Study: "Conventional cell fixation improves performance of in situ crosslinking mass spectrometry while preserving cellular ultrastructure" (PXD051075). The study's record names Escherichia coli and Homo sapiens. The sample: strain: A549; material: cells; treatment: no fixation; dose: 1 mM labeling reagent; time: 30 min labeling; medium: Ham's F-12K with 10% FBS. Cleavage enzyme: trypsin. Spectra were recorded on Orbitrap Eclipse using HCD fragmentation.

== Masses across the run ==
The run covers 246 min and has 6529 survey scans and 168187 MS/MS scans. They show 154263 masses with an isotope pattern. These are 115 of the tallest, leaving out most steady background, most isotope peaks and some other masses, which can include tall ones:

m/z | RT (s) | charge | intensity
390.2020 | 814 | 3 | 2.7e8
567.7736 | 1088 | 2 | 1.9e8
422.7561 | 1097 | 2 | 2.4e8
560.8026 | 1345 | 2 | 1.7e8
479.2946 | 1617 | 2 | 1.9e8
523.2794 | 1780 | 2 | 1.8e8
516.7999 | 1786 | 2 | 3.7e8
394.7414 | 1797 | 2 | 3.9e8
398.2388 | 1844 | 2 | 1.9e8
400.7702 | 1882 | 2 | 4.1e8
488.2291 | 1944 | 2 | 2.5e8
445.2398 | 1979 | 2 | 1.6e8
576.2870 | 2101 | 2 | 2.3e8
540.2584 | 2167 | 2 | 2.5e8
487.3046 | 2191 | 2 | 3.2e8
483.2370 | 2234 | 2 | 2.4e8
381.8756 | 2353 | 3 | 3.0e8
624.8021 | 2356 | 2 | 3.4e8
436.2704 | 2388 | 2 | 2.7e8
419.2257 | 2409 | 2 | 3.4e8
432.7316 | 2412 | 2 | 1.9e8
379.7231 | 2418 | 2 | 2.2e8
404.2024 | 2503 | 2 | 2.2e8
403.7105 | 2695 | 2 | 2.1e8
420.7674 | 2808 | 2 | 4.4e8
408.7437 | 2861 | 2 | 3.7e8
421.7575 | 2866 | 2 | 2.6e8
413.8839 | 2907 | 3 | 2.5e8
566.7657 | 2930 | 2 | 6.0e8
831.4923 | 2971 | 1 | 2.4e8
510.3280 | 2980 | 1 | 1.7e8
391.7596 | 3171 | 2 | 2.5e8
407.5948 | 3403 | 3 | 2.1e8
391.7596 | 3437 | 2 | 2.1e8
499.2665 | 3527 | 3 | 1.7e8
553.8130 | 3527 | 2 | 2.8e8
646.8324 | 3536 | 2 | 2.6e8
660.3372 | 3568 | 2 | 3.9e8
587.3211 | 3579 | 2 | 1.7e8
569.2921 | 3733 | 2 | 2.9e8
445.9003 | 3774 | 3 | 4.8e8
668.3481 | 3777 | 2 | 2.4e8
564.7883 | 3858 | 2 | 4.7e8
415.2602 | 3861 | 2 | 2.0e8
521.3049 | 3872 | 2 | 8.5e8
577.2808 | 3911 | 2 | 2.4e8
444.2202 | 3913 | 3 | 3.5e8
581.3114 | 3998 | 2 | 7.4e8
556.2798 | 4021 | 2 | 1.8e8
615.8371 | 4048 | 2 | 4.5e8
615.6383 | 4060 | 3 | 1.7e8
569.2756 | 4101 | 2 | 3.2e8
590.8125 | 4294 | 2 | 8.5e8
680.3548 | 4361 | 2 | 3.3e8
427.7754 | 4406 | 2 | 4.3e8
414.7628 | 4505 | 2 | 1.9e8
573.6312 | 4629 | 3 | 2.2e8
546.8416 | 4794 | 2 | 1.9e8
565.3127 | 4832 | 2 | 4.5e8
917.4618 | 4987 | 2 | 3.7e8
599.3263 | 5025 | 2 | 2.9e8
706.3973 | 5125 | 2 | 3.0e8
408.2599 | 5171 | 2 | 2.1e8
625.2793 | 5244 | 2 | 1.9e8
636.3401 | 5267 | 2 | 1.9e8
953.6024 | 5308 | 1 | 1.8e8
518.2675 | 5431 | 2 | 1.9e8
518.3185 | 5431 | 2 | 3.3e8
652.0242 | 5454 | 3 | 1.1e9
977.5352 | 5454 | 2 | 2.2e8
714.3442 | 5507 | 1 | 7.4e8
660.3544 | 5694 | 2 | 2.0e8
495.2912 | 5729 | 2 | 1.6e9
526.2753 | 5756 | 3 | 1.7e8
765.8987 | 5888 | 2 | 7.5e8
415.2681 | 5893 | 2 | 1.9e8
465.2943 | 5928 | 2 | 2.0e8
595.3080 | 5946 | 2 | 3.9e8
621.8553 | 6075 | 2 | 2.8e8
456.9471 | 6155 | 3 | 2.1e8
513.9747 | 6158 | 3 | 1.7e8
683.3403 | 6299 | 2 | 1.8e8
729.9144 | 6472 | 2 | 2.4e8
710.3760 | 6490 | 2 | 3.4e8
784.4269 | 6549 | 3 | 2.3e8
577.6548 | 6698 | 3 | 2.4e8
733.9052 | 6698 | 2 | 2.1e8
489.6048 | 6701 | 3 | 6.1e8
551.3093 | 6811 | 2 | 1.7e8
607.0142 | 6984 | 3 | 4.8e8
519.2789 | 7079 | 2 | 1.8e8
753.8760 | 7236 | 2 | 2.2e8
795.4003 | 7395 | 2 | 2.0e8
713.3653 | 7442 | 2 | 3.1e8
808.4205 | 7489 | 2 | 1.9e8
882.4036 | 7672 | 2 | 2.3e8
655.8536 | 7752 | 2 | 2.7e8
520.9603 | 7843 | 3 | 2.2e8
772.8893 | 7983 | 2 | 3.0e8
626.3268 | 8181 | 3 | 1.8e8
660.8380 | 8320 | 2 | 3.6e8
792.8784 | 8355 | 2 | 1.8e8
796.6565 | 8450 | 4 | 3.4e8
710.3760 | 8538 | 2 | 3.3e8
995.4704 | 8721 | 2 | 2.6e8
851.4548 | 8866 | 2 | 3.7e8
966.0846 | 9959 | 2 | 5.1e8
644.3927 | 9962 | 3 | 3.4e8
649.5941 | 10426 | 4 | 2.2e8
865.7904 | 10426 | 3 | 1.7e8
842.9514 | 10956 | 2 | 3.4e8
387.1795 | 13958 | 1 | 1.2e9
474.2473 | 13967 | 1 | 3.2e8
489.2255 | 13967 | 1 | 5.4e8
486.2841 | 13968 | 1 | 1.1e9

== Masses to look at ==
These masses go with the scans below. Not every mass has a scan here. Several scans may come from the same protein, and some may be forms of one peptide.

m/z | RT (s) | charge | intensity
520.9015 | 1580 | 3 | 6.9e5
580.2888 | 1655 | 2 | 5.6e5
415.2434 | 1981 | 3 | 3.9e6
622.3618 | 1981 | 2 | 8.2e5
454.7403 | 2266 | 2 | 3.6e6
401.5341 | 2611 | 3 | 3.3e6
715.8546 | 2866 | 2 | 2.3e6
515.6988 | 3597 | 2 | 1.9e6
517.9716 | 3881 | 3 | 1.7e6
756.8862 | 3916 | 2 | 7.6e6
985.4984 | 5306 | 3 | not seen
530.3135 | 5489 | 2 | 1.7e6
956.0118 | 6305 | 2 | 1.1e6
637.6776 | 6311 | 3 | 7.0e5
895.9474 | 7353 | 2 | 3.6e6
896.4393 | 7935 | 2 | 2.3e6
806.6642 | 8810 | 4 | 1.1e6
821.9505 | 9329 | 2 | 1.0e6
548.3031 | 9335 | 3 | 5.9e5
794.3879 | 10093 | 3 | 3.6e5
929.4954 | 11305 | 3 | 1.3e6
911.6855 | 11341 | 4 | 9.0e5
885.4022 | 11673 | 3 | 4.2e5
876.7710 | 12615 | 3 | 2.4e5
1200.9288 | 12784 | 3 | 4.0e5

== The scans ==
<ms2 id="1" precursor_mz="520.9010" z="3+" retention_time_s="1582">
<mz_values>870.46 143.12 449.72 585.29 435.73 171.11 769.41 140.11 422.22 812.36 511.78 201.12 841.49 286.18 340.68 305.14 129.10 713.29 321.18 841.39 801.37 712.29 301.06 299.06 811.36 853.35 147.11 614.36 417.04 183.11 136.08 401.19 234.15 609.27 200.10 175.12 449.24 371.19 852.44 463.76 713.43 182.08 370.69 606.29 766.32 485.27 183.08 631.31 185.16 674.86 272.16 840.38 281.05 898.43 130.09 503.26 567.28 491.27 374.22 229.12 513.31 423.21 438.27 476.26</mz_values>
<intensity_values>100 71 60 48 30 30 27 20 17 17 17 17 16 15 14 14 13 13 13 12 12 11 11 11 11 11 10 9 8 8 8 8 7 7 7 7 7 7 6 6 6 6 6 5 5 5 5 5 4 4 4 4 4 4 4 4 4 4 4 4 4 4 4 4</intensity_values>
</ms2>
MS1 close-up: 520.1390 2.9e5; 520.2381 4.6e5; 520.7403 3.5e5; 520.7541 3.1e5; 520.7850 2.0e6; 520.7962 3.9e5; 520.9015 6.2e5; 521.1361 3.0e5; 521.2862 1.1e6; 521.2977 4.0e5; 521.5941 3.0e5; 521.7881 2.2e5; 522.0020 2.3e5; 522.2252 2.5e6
Possible sequences:
1) [Acetyl]-SRHEGVSC[Carbamidomethyl]DAC[Carbamidomethyl]LK, 0.90
Source protein: E3 ubiquitin-protein ligase KCMF1 (KCMF1, Q9P0J7)
Ion assignments: {"129.10": "y1-H2O", "130.09": "y1-NH3", "147.11": "y1", "305.14": "b5²⁺", "423.21": "b3", "491.27": "y4", "606.29": "y5", "609.27": "b5", "766.32": "y6", "853.35": "y7"}

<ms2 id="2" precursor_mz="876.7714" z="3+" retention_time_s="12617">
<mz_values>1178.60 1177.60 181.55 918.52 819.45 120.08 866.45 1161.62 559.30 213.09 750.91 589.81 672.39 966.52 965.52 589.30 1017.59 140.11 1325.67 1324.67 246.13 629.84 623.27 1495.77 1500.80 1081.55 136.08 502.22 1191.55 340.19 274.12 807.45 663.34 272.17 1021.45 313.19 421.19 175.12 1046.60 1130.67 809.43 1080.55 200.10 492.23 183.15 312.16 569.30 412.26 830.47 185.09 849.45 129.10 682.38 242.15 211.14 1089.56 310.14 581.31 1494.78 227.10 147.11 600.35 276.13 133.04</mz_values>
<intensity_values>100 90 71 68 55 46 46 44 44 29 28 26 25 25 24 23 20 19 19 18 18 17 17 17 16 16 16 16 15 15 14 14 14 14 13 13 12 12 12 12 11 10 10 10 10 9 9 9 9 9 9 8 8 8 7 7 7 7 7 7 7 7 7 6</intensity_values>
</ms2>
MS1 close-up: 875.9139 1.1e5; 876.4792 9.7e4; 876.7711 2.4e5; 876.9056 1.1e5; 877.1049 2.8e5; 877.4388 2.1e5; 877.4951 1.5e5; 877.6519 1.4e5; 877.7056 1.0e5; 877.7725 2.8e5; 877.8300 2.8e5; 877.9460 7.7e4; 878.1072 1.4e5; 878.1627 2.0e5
Possible sequences:
1) C[Carbamidomethyl]LFAMPETAIGLFPDVGGGYFLPR, 0.99
Source protein: 3-hydroxyisobutyryl-CoA hydrolase, mitochondrial (HIBCH, Q6NVY1)
Ion assignments: {"120.08": "Imm-F", "133.04": "a1", "136.08": "Imm-Y", "175.12": "y1", "242.15": "int. AIG", "246.13": "a2", "272.17": "y2", "274.12": "b2", "312.16": "int. PDV", "421.19": "b3", "492.23": "b4", "569.30": "int. PETAIG", "589.30": "y11²⁺", "589.81": "y11²⁺ isotope", "623.27": "b5", "809.43": "y7", "866.45": "y8", "965.52": "y9", "966.52": "y9 isotope", "1021.45": "b9", "1080.55": "y10", "1177.60": "y11", "1178.60": "y11 isotope", "1191.55": "b11", "1324.67": "y12", "1325.67": "y12 isotope", "1494.78": "y14"}

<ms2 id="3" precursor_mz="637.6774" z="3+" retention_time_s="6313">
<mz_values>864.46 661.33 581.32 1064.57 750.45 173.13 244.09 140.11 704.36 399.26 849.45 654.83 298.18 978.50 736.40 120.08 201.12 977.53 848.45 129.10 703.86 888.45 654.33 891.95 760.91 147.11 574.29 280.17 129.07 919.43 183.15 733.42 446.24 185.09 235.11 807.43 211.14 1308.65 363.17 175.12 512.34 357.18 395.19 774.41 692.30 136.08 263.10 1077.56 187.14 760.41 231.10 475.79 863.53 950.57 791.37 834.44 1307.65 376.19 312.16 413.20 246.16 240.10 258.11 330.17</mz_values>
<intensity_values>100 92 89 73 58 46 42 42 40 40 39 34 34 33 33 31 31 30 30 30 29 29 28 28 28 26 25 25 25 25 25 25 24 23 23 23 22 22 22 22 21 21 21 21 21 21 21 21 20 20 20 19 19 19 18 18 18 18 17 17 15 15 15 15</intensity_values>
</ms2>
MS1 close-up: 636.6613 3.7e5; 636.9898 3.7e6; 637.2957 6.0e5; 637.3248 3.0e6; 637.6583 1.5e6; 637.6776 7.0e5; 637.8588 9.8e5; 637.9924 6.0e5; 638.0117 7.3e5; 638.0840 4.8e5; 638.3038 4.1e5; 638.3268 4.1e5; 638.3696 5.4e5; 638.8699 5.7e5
Possible sequences:
1) TIK[Propionyl]IVGPEENLSQAEAR, 0.90
Source protein: Procollagen-lysine,2-oxoglutarate 5-dioxygenase 2 (PLOD2, O00469)
Ion assignments: {"175.12": "y1", "187.14": "a2", "246.16": "y2", "399.26": "b3", "446.24": "y4", "512.34": "b4", "574.29": "y5", "661.33": "y6", "760.41": "b14-NH3²⁺", "760.91": "b14-NH3²⁺ isotope", "774.41": "y7", "888.45": "y8"}

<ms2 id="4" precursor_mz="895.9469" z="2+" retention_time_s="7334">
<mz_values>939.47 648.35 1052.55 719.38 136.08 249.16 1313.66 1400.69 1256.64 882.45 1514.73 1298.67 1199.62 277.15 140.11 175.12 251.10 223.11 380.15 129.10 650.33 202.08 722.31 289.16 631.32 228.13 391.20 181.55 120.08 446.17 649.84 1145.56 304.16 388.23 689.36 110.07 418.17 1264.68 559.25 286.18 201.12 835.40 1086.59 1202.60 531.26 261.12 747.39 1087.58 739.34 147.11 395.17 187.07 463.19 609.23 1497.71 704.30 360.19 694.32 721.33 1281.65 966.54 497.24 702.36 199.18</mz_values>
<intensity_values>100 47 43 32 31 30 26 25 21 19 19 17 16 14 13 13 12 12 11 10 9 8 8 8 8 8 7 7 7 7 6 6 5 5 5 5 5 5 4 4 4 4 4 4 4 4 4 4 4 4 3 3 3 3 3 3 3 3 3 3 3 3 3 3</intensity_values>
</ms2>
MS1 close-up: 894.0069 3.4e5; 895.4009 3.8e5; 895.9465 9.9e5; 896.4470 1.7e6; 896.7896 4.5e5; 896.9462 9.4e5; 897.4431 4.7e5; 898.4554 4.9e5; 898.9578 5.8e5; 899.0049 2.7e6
Possible sequences:
1) YLNSGGFIGYAPYVNR, 0.99
Source protein: Procollagen-lysine,2-oxoglutarate 5-dioxygenase 2 (PLOD2, O00469)
Ion assignments: {"120.08": "Imm-F", "136.08": "Imm-Y", "175.12": "y1", "202.08": "int. NS", "228.13": "int. LN", "249.16": "a2", "261.12": "int. PY", "277.15": "b2", "289.16": "y2", "360.19": "int. PYV", "388.23": "y3", "391.20": "b3", "631.32": "y5-NH3", "648.35": "y5", "702.36": "y6-NH3", "719.38": "y6", "721.33": "b7-H2O", "722.31": "b7-NH3", "739.34": "b7", "835.40": "b8-NH3", "882.45": "y7", "939.47": "y8", "1052.55": "y9", "1199.62": "y10", "1256.64": "y11", "1313.66": "y12", "1400.69": "y13", "1497.71": "y14-NH3", "1514.73": "y14"}

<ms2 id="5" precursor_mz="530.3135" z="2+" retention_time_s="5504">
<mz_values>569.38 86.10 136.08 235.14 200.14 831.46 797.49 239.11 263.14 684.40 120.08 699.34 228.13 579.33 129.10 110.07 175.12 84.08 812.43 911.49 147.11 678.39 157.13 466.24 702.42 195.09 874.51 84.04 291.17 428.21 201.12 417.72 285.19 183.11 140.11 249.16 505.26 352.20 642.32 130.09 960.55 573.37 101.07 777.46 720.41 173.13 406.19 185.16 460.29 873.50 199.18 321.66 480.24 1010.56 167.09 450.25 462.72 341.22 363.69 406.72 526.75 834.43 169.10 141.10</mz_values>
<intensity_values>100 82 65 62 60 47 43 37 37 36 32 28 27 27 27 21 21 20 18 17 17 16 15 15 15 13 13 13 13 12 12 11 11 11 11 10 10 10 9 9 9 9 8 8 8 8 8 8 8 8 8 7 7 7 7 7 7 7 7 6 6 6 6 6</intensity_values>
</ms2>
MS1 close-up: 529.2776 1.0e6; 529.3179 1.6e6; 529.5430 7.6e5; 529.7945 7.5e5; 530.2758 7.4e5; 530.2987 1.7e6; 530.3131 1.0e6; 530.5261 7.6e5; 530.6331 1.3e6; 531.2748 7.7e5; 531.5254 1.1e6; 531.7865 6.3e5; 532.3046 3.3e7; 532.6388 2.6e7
Possible sequences:
1) VYIDPLK[Propionyl]R, 0.90
Source protein: Procollagen-lysine,2-oxoglutarate 5-dioxygenase 2 (PLOD2, O00469)
Ion assignments: {"86.10": "Imm-L/I", "136.08": "Imm-Y", "175.12": "y1", "235.14": "a2", "263.14": "b2", "285.19": "y4²⁺", "569.38": "y4", "684.40": "y5", "797.49": "y6", "960.55": "y7"}

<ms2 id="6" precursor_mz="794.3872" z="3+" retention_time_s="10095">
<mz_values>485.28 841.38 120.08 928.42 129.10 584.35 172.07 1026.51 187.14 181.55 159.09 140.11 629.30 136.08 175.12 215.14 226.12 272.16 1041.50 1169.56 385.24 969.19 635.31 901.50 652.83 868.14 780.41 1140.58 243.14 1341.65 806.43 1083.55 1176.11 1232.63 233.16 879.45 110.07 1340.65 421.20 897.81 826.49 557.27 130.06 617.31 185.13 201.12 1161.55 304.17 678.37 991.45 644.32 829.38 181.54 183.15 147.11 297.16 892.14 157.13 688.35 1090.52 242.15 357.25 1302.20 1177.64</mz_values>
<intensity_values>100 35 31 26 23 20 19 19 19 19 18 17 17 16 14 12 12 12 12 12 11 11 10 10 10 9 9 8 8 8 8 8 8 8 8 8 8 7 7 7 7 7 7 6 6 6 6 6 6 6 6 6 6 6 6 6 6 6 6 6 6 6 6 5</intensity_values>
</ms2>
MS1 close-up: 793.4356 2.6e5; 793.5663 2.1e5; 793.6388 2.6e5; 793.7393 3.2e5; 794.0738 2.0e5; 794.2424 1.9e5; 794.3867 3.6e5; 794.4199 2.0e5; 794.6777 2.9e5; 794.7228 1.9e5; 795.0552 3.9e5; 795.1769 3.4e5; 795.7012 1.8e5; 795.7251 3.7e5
Possible sequences:
1) HGK[Propionyl]LWSNFWGALSPDGYYAR, 0.85
Source protein: Procollagen-lysine,2-oxoglutarate 5-dioxygenase 2 (PLOD2, O00469)
Ion assignments: {"110.07": "Imm-H", "120.08": "Imm-F", "136.08": "Imm-Y", "159.09": "Imm-W", "175.12": "y1", "242.15": "int. GAL", "272.16": "int. ALS", "421.20": "y7²⁺", "629.30": "y5", "635.31": "b10²⁺", "678.37": "b5", "841.38": "y7", "879.45": "b7", "928.42": "y8", "1026.51": "b8", "1041.50": "y9", "1169.56": "y11", "1340.65": "b11", "1341.65": "b11 isotope"}

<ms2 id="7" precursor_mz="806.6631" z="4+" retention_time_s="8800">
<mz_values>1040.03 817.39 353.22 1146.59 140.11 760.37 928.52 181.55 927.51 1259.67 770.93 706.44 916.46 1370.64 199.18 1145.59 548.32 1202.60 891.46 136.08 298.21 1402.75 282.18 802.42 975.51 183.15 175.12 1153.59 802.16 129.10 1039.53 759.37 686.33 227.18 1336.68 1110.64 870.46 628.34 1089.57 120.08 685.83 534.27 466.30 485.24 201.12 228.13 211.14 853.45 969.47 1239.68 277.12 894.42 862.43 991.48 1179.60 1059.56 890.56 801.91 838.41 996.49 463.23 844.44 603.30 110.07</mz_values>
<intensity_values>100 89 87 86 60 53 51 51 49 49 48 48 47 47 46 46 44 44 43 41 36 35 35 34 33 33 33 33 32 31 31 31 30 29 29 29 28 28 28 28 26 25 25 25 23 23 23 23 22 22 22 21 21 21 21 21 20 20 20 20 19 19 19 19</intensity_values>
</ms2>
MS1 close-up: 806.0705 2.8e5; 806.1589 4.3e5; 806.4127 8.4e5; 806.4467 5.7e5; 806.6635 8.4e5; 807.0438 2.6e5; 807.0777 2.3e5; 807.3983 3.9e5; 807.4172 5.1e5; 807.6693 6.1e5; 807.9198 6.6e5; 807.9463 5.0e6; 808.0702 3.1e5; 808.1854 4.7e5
Possible sequences:
1) EFVTHPK[Propionyl]WAHLDIAGVMTNKDEVPYLR with an M+1 precursor, 0.25
2) EFVTHPKWAHLDIAGVMTNK[Propionyl]DEVPYLR with an M+1 precursor, 0.15
Localization is not certain.
Source protein: Cytosol aminopeptidase (LAP3, P28838), if the peptide is right
Ion assignments for the leading candidate: {"110.07": "Imm-H", "120.08": "Imm-F", "136.08": "Imm-Y", "175.12": "y1", "277.12": "b2", "548.32": "y4", "801.91": "parent-H2O⁴⁺", "802.16": "parent-NH3⁴⁺", "802.42": "parent-NH3⁴⁺ isotope", "844.44": "y15-H2O²⁺", "853.45": "y15²⁺", "870.46": "y22³⁺", "891.46": "y7"}

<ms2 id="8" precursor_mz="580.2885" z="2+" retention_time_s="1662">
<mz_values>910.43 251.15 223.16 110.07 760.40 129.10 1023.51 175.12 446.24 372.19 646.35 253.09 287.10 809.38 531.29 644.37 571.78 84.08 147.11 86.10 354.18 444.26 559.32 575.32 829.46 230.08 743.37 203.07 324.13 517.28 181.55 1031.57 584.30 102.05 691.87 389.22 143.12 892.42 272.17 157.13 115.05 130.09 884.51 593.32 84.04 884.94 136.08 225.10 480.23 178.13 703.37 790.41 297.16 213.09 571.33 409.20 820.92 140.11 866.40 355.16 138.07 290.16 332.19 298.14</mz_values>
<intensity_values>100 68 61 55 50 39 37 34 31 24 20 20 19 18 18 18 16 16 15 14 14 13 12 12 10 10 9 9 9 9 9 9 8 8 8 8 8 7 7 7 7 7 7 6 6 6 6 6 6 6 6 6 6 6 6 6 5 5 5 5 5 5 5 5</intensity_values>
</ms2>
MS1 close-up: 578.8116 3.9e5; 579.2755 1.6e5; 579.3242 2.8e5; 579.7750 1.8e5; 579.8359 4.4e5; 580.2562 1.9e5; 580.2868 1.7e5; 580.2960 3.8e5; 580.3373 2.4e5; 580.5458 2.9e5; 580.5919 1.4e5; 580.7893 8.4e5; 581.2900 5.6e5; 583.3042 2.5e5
Possible sequences:
1) GGDGINSIGGGQK, 0.99
Source protein: Procollagen-lysine,2-oxoglutarate 5-dioxygenase 2 (PLOD2, O00469)
Ion assignments: {"84.04": "Imm-Q-NH3", "84.08": "Imm-K-NH3", "86.10": "Imm-L/I", "115.05": "b2", "129.10": "y1-H2O", "130.09": "y1-NH3", "147.11": "y1", "230.08": "b3", "287.10": "b4", "332.19": "y3", "372.19": "y4-NH3", "389.22": "y4", "446.24": "y5", "559.32": "y6", "646.35": "y7", "743.37": "y8-NH3", "760.40": "y8"}
Apparently also in the isolation window: HLTYENVER (2+), giving y1 175.12, b2 251.15, y4 517.28, y6 809.38, y7 910.43, y8 1023.51

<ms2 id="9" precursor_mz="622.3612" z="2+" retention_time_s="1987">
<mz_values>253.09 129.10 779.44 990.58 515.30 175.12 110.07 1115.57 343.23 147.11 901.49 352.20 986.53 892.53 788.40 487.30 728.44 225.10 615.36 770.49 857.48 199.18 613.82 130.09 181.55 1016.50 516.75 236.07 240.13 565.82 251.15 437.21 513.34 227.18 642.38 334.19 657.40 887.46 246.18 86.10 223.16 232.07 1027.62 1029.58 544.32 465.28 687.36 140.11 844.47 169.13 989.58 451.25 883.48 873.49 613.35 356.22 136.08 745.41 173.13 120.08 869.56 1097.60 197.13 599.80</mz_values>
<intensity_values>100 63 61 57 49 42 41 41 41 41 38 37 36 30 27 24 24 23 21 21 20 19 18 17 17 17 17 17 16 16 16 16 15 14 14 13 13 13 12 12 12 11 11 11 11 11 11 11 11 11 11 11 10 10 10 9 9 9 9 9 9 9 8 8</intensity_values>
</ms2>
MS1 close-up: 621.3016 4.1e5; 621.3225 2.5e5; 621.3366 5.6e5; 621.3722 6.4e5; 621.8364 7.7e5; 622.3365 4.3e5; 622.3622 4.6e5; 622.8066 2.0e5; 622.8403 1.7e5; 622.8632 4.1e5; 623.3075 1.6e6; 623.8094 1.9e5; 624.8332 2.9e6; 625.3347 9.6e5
Possible sequences:
1) LTHLHEGLPVK, 0.99
Source protein: Procollagen-lysine,2-oxoglutarate 5-dioxygenase 2 (PLOD2, O00469)
Ion assignments: {"86.10": "Imm-L/I", "110.07": "Imm-H", "129.10": "y1-H2O", "130.09": "y1-NH3", "147.11": "y1", "197.13": "b2-H2O", "246.18": "y2", "334.19": "b3-H2O", "343.23": "y3", "352.20": "b3", "437.21": "int. LHEG", "451.25": "b8²⁺", "465.28": "b4", "513.34": "y5", "515.30": "y9²⁺", "565.82": "y10²⁺", "613.35": "parent-H2O²⁺", "642.38": "y6", "779.44": "y7", "788.40": "b7", "873.49": "a8", "883.48": "b8-H2O", "892.53": "y8", "901.49": "b8", "1029.58": "y9", "1097.60": "b10"}
Apparently also in the isolation window: GC[Carbamidomethyl]GTVLLSGPRK (2+), giving y5 544.32, y6 657.40, y7 770.49, y8 869.56, y10 1027.62

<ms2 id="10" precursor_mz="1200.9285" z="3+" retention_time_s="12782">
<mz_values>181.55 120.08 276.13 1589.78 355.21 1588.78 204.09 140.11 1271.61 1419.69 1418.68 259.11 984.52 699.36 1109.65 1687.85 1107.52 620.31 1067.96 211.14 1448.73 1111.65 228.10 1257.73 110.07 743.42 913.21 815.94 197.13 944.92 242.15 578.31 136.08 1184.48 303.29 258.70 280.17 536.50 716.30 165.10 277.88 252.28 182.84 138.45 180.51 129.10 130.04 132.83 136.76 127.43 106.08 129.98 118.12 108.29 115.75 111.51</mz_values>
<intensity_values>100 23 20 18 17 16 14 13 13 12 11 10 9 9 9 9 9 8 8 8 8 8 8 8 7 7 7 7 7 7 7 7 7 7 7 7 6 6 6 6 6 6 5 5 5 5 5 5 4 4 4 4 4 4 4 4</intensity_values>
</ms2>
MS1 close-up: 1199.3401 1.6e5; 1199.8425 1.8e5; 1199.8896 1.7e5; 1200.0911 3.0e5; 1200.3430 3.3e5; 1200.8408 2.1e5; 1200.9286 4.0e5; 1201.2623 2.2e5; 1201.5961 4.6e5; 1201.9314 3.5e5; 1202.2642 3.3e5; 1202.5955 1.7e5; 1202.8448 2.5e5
Possible sequences:
1) FQSSAVM[Oxidation]ALQEAREAYLVGLFEDTNLC[Carbamidomethyl]AIHAK with an M+2 precursor, 0.90
Source protein: Histone H3-7 (H3-7, Q5TEC6)
Ion assignments: {"110.07": "Imm-H", "120.08": "Imm-F", "129.10": "y1-H2O", "136.08": "Imm-Y", "259.11": "b2-NH3", "276.13": "b2", "355.21": "y3", "620.31": "b6", "699.36": "y6", "1271.61": "y11", "1418.68": "y12", "1419.69": "y12 isotope", "1588.78": "y14", "1589.78": "y14 isotope", "1687.85": "y15"}

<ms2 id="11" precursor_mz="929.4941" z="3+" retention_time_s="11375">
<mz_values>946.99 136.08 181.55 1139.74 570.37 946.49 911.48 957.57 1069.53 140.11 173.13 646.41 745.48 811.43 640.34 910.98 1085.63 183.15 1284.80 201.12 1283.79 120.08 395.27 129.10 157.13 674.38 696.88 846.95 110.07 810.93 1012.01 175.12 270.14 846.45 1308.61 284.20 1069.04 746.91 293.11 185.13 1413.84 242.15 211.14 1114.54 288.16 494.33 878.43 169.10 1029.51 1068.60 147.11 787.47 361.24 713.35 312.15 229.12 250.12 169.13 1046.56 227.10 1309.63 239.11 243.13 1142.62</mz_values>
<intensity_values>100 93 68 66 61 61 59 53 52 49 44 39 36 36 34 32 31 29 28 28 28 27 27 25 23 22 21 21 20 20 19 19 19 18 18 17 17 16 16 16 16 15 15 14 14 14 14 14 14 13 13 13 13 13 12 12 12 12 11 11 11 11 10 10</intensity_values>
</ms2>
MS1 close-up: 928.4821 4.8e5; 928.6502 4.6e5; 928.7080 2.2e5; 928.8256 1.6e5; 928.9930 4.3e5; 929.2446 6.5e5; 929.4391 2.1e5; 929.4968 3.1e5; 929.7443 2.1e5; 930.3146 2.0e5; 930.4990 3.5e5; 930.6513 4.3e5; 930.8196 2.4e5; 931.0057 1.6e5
Possible sequences:
1) ALVSEEGEGKNPVDYIQGLLDLK[Propionyl]SR, 0.40
Source protein: Cullin-3 (CUL3, Q13618), if the peptide is right
Ion assignments: {"136.08": "Imm-Y", "157.13": "a2", "175.12": "y1", "185.13": "b2", "284.20": "b3", "674.38": "y5", "713.35": "b14²⁺", "787.47": "y6", "957.57": "y8", "1068.60": "y9-NH3", "1085.63": "y9", "1114.54": "b11"}

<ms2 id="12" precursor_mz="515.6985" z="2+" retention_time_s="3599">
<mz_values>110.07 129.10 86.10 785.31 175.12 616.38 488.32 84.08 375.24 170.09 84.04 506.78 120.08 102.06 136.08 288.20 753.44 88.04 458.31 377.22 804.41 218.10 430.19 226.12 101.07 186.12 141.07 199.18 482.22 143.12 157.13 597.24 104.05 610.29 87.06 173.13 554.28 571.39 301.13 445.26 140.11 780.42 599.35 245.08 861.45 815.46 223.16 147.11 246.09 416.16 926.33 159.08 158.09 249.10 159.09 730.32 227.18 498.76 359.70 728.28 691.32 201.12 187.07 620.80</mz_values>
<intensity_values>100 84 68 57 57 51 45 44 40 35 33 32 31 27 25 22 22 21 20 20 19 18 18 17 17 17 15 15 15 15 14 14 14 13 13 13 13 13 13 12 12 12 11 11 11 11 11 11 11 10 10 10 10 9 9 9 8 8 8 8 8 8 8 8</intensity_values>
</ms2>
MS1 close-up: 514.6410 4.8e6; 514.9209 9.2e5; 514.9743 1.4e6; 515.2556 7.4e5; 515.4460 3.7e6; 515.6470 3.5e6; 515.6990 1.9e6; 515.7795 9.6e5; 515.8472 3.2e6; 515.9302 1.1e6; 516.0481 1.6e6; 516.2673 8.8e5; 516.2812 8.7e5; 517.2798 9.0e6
Possible sequences:
1) NMGMDFC[Carbamidomethyl]R, 0.99
Source protein: Procollagen-lysine,2-oxoglutarate 5-dioxygenase 2 (PLOD2, O00469)
Ion assignments: {"87.06": "a1", "88.04": "Imm-D", "104.05": "Imm-M", "120.08": "Imm-F", "158.09": "y1-NH3", "175.12": "y1", "218.10": "a2", "246.09": "b2", "482.22": "y3", "597.24": "y4", "728.28": "y5", "785.31": "y6"}
Apparently also in the isolation window: ADKDYHFKVDNDENEHQLSLR (5+), giving b2 187.07, y2 288.20, y3 375.24, b4 430.19, y4 488.32, y5 616.38, b6 730.32, y6 753.44

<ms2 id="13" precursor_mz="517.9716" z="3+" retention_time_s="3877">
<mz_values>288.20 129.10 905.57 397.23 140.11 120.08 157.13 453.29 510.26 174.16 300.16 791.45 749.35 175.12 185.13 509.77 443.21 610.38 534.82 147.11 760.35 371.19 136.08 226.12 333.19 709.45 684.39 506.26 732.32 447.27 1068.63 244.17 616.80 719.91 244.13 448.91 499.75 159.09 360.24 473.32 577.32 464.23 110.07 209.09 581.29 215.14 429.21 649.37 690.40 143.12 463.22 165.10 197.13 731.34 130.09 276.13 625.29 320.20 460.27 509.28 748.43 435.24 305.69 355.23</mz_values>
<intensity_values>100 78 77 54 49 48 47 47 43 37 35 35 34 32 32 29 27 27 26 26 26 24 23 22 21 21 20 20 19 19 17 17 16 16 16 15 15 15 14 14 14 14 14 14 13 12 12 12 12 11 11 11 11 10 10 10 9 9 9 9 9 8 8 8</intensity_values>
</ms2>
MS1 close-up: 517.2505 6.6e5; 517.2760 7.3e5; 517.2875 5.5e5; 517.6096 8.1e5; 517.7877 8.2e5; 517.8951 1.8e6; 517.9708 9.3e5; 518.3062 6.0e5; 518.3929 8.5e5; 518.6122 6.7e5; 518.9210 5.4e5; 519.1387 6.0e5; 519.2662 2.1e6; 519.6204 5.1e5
Possible sequences:
1) LADK[Propionyl]YPVVHIGKR, 0.90
Source protein: Procollagen-lysine,2-oxoglutarate 5-dioxygenase 2 (PLOD2, O00469)
Ion assignments: {"110.07": "Imm-H", "136.08": "Imm-Y", "157.13": "a2", "175.12": "y1", "185.13": "b2", "300.16": "b3", "305.69": "y5²⁺", "355.23": "y6²⁺", "360.24": "y3", "371.19": "int. ADK[Propionyl]", "453.29": "y8²⁺", "463.22": "int. DK[Propionyl]Y", "473.32": "y4", "534.82": "y9²⁺", "610.38": "y5", "684.39": "y11²⁺", "709.45": "y6", "719.91": "y12²⁺", "905.57": "y8", "1068.63": "y9"}

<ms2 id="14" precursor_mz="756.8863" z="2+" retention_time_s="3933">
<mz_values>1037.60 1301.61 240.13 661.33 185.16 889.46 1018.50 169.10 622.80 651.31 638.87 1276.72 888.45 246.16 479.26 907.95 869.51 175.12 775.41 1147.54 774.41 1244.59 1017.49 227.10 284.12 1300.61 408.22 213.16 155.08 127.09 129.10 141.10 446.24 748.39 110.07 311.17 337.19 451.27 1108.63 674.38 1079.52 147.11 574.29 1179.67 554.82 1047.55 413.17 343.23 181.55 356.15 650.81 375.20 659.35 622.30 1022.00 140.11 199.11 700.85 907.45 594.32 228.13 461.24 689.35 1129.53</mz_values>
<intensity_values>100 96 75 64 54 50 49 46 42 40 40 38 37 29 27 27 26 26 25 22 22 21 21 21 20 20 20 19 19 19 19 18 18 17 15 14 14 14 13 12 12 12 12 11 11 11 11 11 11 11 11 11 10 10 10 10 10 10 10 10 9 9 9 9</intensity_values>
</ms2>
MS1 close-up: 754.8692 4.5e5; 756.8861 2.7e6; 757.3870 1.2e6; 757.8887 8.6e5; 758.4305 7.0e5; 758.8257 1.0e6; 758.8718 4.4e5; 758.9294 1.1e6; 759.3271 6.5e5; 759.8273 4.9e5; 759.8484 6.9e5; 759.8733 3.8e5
Against scan 3, the neutral mass is about 398.25 Da lighter. Recurring here: scan 3's y1, y2, y4, y5, y6, y7 and y8.
Possible sequences:
1) IVGPEENLSQAEAR, 0.99
Source protein: Procollagen-lysine,2-oxoglutarate 5-dioxygenase 2 (PLOD2, O00469)
Ion assignments: {"175.12": "y1", "185.16": "a2", "213.16": "b2", "246.16": "y2", "284.12": "int. GPE", "356.15": "int. PEE", "375.20": "y3", "413.17": "int. GPEE", "446.24": "y4", "574.29": "y5", "622.30": "y11²⁺", "650.81": "y12²⁺", "661.33": "y6", "774.41": "y7", "888.45": "y8", "1017.49": "y9", "1300.61": "y12"}

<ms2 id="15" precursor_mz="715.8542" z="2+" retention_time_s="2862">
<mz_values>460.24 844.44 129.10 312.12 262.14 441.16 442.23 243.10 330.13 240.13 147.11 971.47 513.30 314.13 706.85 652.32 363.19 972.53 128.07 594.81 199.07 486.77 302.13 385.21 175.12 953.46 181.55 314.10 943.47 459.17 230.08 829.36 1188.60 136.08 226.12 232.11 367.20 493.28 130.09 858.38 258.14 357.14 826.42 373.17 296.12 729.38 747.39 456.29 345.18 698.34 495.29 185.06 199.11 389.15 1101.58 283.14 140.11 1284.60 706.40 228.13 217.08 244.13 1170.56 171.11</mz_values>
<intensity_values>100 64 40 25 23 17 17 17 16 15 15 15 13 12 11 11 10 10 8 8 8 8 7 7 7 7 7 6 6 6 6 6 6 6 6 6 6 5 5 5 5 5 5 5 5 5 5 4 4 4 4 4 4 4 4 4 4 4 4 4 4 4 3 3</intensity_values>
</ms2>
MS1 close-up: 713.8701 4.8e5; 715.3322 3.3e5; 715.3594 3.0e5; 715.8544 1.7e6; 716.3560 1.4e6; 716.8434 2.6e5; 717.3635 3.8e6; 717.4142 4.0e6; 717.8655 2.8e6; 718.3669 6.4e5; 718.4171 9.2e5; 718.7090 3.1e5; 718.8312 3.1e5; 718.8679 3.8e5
Possible sequences:
1) ADSEK[Propionyl]PSSIPTDK, 0.90
Source protein: Procollagen-lysine,2-oxoglutarate 5-dioxygenase 2 (PLOD2, O00469)
Ion assignments: {"129.10": "y1-H2O", "130.09": "y1-NH3", "147.11": "y1", "171.11": "int. PT-CO", "199.07": "int. SE-H2O", "199.11": "int. PT", "217.08": "int. SE", "244.13": "y2-H2O", "262.14": "y2", "296.12": "int. PTD-H2O", "314.13": "int. PTD", "345.18": "y3-H2O", "363.19": "y3", "385.21": "int. PSSI", "442.23": "y4-H2O", "460.24": "y4", "706.85": "parent-H2O²⁺", "729.38": "y7-H2O", "747.39": "y7", "826.42": "y8-H2O", "844.44": "y8", "858.38": "b8", "943.47": "a9", "953.46": "b9-H2O", "971.47": "b9", "1284.60": "b12"}

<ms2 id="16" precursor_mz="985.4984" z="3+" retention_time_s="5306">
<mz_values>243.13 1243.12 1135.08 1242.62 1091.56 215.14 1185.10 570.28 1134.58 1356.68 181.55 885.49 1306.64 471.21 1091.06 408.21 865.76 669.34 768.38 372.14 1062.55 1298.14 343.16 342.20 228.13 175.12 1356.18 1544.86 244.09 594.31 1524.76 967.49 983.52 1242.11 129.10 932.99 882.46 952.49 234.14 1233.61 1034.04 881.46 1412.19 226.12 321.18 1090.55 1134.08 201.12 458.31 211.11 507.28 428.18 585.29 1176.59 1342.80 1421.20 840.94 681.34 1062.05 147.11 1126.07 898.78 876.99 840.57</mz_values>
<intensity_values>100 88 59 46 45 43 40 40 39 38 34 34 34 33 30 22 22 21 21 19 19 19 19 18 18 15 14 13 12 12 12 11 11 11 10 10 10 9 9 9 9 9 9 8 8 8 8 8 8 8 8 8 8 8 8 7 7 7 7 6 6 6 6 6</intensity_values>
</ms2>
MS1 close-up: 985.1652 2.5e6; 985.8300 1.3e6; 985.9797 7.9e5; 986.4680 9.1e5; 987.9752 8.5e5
Possible sequences: no peptide assigned
Some peaks fit a peptide that may have been co-isolated: IEVQDTSGGTTALRPSASTQALSSSVSSSK (3+), giving y1 147.11, y2 234.14, b2 243.13, y3 321.18, b3 342.20, y4 408.21, y5 507.28, b5 585.29, y6 594.31, y7 681.34, y8 768.38, y9 881.46, y10 952.49

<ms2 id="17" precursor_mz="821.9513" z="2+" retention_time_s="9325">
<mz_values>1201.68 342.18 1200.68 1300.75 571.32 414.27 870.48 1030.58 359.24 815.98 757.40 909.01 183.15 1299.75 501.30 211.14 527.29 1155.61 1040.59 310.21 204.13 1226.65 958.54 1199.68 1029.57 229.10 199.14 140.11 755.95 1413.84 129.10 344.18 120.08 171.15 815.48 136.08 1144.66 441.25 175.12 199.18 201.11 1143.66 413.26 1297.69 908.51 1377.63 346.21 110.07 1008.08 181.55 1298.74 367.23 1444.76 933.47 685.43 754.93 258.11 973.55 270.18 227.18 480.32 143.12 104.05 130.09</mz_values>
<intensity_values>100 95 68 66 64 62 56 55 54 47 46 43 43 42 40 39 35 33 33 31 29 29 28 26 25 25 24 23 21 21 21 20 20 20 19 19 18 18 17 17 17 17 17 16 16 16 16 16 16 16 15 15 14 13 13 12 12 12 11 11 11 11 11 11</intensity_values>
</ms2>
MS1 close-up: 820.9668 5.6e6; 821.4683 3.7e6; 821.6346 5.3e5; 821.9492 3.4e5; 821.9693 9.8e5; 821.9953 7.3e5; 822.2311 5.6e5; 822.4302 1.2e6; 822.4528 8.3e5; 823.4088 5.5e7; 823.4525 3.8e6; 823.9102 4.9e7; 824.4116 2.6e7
Possible sequences:
1) VVFAADGILWPDK[Propionyl]R, 0.90
Source protein: Procollagen-lysine,2-oxoglutarate 5-dioxygenase 2 (PLOD2, O00469)
Ion assignments: {"120.08": "Imm-F", "171.15": "a2", "175.12": "y1", "199.14": "b2", "258.11": "int. AAD", "346.21": "b3", "359.24": "y2", "571.32": "y4", "757.40": "y5", "870.48": "y6", "1040.59": "y8", "1155.61": "y9", "1226.65": "y10", "1297.69": "y11", "1444.76": "y12"}

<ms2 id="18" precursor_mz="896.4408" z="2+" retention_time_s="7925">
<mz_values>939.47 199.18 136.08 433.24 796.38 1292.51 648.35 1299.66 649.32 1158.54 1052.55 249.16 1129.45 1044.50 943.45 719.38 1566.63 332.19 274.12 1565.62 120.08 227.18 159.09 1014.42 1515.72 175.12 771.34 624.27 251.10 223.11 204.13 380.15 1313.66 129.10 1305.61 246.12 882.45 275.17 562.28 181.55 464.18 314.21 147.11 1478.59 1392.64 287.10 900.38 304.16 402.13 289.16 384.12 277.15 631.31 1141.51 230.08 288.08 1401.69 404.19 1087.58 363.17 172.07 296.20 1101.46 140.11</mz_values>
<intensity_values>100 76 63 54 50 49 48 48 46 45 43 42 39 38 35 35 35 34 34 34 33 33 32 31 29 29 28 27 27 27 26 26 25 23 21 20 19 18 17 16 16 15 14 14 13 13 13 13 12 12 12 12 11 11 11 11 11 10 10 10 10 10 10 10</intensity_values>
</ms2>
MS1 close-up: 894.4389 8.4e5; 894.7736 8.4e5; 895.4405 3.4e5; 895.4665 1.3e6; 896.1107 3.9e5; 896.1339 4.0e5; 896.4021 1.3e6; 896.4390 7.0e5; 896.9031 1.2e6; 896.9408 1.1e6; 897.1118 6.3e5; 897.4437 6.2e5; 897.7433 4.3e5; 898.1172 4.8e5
Against scan 4, the neutral mass is about 0.99 Da heavier. Recurring here: that scan's y1, y2, y5, y6, y7, y8, y9 and y12. Shifted by that mass: scan 4's y14 to 1515.72.
Possible sequences:
1) YLN[Deamidated]SGGFIGYAPYVNR, 0.95
Source protein: Procollagen-lysine,2-oxoglutarate 5-dioxygenase 2 (PLOD2, O00469)
Ion assignments: {"120.08": "Imm-F", "136.08": "Imm-Y", "175.12": "y1", "249.16": "a2", "277.15": "b2", "289.16": "y2", "631.31": "y5-NH3", "648.35": "y5", "719.38": "y6", "882.45": "y7", "939.47": "y8", "1052.55": "y9", "1313.66": "y12", "1515.72": "y14"}

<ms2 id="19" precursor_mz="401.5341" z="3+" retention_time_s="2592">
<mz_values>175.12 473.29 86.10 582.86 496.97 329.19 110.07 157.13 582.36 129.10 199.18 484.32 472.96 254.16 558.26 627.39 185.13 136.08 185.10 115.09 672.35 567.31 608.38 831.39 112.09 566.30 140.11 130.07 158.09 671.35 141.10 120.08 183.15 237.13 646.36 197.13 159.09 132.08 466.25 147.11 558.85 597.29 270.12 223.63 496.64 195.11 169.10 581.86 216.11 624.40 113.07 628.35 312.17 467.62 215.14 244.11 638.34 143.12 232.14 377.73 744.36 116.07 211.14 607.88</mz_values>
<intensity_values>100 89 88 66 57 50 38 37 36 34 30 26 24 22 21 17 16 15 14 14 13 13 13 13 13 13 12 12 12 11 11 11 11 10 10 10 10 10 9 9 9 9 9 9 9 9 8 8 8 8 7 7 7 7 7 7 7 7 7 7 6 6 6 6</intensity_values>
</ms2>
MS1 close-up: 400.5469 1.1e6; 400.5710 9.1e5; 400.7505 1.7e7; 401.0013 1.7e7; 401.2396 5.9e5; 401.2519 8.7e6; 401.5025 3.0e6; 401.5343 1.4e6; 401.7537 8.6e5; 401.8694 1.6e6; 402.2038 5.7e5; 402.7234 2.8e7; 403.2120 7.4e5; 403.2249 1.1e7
Possible sequences:
1) KGWSFMHPGR, 0.99
Source protein: Procollagen-lysine,2-oxoglutarate 5-dioxygenase 2 (PLOD2, O00469)
Ion assignments: {"110.07": "Imm-H", "112.09": "Imm-R-NH3", "120.08": "Imm-F", "158.09": "y1-NH3", "159.09": "Imm-W", "169.10": "b2-NH3", "175.12": "y1", "232.14": "y2", "312.17": "y3-NH3", "329.19": "y3", "466.25": "y4", "597.29": "y5", "744.36": "y6", "831.39": "y7"}

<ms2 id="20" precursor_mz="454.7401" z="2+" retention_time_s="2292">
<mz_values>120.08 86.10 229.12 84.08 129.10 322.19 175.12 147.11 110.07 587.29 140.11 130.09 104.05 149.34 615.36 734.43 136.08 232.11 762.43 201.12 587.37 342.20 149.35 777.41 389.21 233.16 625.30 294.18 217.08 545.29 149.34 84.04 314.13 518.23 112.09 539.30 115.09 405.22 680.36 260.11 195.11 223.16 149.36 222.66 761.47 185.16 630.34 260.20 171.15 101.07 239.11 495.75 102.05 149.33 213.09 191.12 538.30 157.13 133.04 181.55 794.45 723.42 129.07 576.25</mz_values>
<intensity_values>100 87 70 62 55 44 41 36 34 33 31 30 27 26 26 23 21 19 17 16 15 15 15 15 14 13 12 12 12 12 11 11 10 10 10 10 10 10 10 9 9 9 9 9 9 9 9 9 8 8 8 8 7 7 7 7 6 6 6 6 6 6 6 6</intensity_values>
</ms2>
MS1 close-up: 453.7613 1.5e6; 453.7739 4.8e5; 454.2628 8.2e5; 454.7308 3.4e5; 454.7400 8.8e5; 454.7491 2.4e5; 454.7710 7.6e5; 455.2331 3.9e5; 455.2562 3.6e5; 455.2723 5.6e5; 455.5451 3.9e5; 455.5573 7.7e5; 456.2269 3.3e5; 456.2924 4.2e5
Possible sequences: no reliable match

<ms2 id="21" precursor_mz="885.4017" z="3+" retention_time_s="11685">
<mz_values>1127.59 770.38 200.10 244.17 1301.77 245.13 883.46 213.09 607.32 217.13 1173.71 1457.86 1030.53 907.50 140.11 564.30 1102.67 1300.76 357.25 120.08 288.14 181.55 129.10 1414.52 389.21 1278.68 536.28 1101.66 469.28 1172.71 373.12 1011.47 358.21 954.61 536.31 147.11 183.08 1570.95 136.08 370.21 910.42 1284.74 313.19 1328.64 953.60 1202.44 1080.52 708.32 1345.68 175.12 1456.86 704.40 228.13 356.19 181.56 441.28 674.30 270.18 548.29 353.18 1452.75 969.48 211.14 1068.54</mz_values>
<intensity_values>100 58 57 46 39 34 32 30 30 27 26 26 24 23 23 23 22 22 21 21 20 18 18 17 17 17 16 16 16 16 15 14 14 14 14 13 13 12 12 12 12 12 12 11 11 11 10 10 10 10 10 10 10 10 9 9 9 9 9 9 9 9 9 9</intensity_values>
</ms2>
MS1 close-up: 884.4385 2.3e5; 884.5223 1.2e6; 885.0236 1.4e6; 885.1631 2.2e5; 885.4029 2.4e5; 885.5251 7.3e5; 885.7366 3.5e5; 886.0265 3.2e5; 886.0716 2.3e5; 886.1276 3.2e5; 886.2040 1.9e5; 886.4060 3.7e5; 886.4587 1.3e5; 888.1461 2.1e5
Possible sequences:
1) MGVLFC[Carbamidomethyl]SSC[Carbamidomethyl]C[Carbamidomethyl]PDLPFIYAFGGQK, 0.99
Source protein: Periodic tryptophan protein 1 homolog (PWP1, Q13610)
Ion assignments: {"120.08": "Imm-F", "129.10": "y1-H2O", "136.08": "Imm-Y", "147.11": "y1", "270.18": "int. GVL", "288.14": "b3", "358.21": "int. LPF", "373.12": "int. C[Carbamidomethyl]PD", "389.21": "y4", "536.28": "y5", "548.29": "b5", "564.30": "y10²⁺", "607.32": "y6", "708.32": "b6", "770.38": "y7", "883.46": "y8", "1030.53": "y9", "1127.59": "y10", "1202.44": "b10", "1414.52": "b12", "1452.75": "y13"}

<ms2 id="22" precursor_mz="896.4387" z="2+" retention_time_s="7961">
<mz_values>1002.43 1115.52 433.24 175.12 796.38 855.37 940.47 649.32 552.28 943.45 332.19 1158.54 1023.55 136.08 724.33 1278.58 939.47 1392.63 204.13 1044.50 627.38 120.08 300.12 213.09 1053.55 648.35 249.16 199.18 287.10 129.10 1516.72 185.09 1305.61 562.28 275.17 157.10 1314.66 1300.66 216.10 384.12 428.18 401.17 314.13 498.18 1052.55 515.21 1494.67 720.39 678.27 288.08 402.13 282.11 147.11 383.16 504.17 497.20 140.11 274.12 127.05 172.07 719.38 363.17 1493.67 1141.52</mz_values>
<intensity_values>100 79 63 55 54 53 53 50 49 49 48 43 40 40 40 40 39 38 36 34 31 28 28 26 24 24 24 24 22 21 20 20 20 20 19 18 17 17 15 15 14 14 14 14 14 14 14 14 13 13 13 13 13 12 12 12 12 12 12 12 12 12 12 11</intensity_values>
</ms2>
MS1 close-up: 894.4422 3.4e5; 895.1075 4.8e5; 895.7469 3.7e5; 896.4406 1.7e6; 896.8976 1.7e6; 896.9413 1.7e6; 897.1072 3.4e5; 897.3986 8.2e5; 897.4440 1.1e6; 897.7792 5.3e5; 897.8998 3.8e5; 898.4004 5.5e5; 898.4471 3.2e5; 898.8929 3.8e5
Relative to scan 4, this peptide measures about 0.98 Da heavier. Shared peaks include that scan's y1. Shifted by that mass: that scan's y8 to 940.47, y9 to 1053.55, y12 to 1314.66.
Possible sequences:
1) YLNSGGFIGYAPYVN[Deamidated]R, 0.50
Source protein: Procollagen-lysine,2-oxoglutarate 5-dioxygenase 2 (PLOD2, O00469), if the peptide is right
Ion assignments: {"120.08": "Imm-F", "136.08": "Imm-Y", "175.12": "y1", "249.16": "a2", "552.28": "y4", "649.32": "y12-NH3²⁺", "720.39": "y6", "940.47": "y8", "1053.55": "y9", "1314.66": "y12"}

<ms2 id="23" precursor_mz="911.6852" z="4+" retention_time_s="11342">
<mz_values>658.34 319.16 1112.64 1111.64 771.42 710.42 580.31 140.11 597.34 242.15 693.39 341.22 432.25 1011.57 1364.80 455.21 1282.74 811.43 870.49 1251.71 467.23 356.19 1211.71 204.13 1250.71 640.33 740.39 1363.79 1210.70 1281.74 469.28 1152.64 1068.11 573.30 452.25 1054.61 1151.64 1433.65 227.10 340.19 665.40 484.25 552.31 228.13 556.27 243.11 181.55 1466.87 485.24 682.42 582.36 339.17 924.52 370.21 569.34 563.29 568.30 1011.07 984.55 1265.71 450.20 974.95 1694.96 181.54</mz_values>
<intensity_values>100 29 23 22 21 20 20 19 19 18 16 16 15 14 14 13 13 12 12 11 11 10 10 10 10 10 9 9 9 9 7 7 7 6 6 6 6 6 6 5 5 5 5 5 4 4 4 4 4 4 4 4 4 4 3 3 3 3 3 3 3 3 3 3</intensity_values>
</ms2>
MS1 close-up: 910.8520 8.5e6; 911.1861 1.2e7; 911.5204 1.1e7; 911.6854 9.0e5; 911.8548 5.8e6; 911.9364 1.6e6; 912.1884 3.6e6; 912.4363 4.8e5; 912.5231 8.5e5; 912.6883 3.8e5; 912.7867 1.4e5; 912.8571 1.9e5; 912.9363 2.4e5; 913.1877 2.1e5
Possible sequences: no confident match

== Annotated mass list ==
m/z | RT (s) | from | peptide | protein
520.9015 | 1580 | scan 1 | [Acetyl]-SRHEGVSC[Carbamidomethyl]DAC[Carbamidomethyl]LK | KCMF1
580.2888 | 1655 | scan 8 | GGDGINSIGGGQK | PLOD2
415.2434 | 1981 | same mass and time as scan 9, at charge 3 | LTHLHEGLPVK | PLOD2
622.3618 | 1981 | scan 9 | LTHLHEGLPVK | PLOD2
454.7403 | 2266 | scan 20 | no label | -
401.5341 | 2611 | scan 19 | KGWSFMHPGR | PLOD2
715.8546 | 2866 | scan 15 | ADSEK[Propionyl]PSSIPTDK | PLOD2
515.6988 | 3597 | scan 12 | NMGMDFC[Carbamidomethyl]R | PLOD2
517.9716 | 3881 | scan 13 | LADK[Propionyl]YPVVHIGKR | PLOD2
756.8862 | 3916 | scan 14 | IVGPEENLSQAEAR | PLOD2
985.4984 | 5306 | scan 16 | no label | -
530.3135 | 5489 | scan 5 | VYIDPLK[Propionyl]R | PLOD2
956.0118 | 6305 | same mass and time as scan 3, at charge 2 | TIK[Propionyl]IVGPEENLSQAEAR | PLOD2
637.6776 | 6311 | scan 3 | TIK[Propionyl]IVGPEENLSQAEAR | PLOD2
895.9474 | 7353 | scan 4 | YLNSGGFIGYAPYVNR | PLOD2
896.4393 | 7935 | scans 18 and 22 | YLN[Deamidated]SGGFIGYAPYVNR | PLOD2
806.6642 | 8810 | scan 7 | EFVTHPK[Propionyl]WAHLDIAGVMTNKDEVPYLR with an M+1 precursor (only a guess) | LAP3, if the peptide is right
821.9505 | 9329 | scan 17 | VVFAADGILWPDK[Propionyl]R | PLOD2
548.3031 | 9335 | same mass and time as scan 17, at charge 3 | VVFAADGILWPDK[Propionyl]R | PLOD2
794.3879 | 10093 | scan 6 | HGK[Propionyl]LWSNFWGALSPDGYYAR | PLOD2
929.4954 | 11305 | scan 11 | ALVSEEGEGKNPVDYIQGLLDLK[Propionyl]SR (only a guess) | CUL3, if the peptide is right
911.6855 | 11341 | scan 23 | no label | -
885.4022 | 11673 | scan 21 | MGVLFC[Carbamidomethyl]SSC[Carbamidomethyl]C[Carbamidomethyl]PDLPFIYAFGGQK | PWP1
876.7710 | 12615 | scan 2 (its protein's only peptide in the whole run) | C[Carbamidomethyl]LFAMPETAIGLFPDVGGGYFLPR | HIBCH (rests on one peptide)
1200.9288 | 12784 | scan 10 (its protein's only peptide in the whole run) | FQSSAVM[Oxidation]ALQEAREAYLVGLFEDTNLC[Carbamidomethyl]AIHAK with an M+2 precursor | H3-7 (rests on one peptide)

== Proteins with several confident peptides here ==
- Scans 3, 4, 5, 6, 8, 9, 12, 13, 14, 15, 17, 18 and 19: 12 peptides of Procollagen-lysine,2-oxoglutarate 5-dioxygenase 2 (PLOD2, O00469). These scans cover residues 26-38, 77-89, 136-178, 198-205, 356-380, 421-440 and 704-724 of its 737 residues. Scan 22 may belong here too.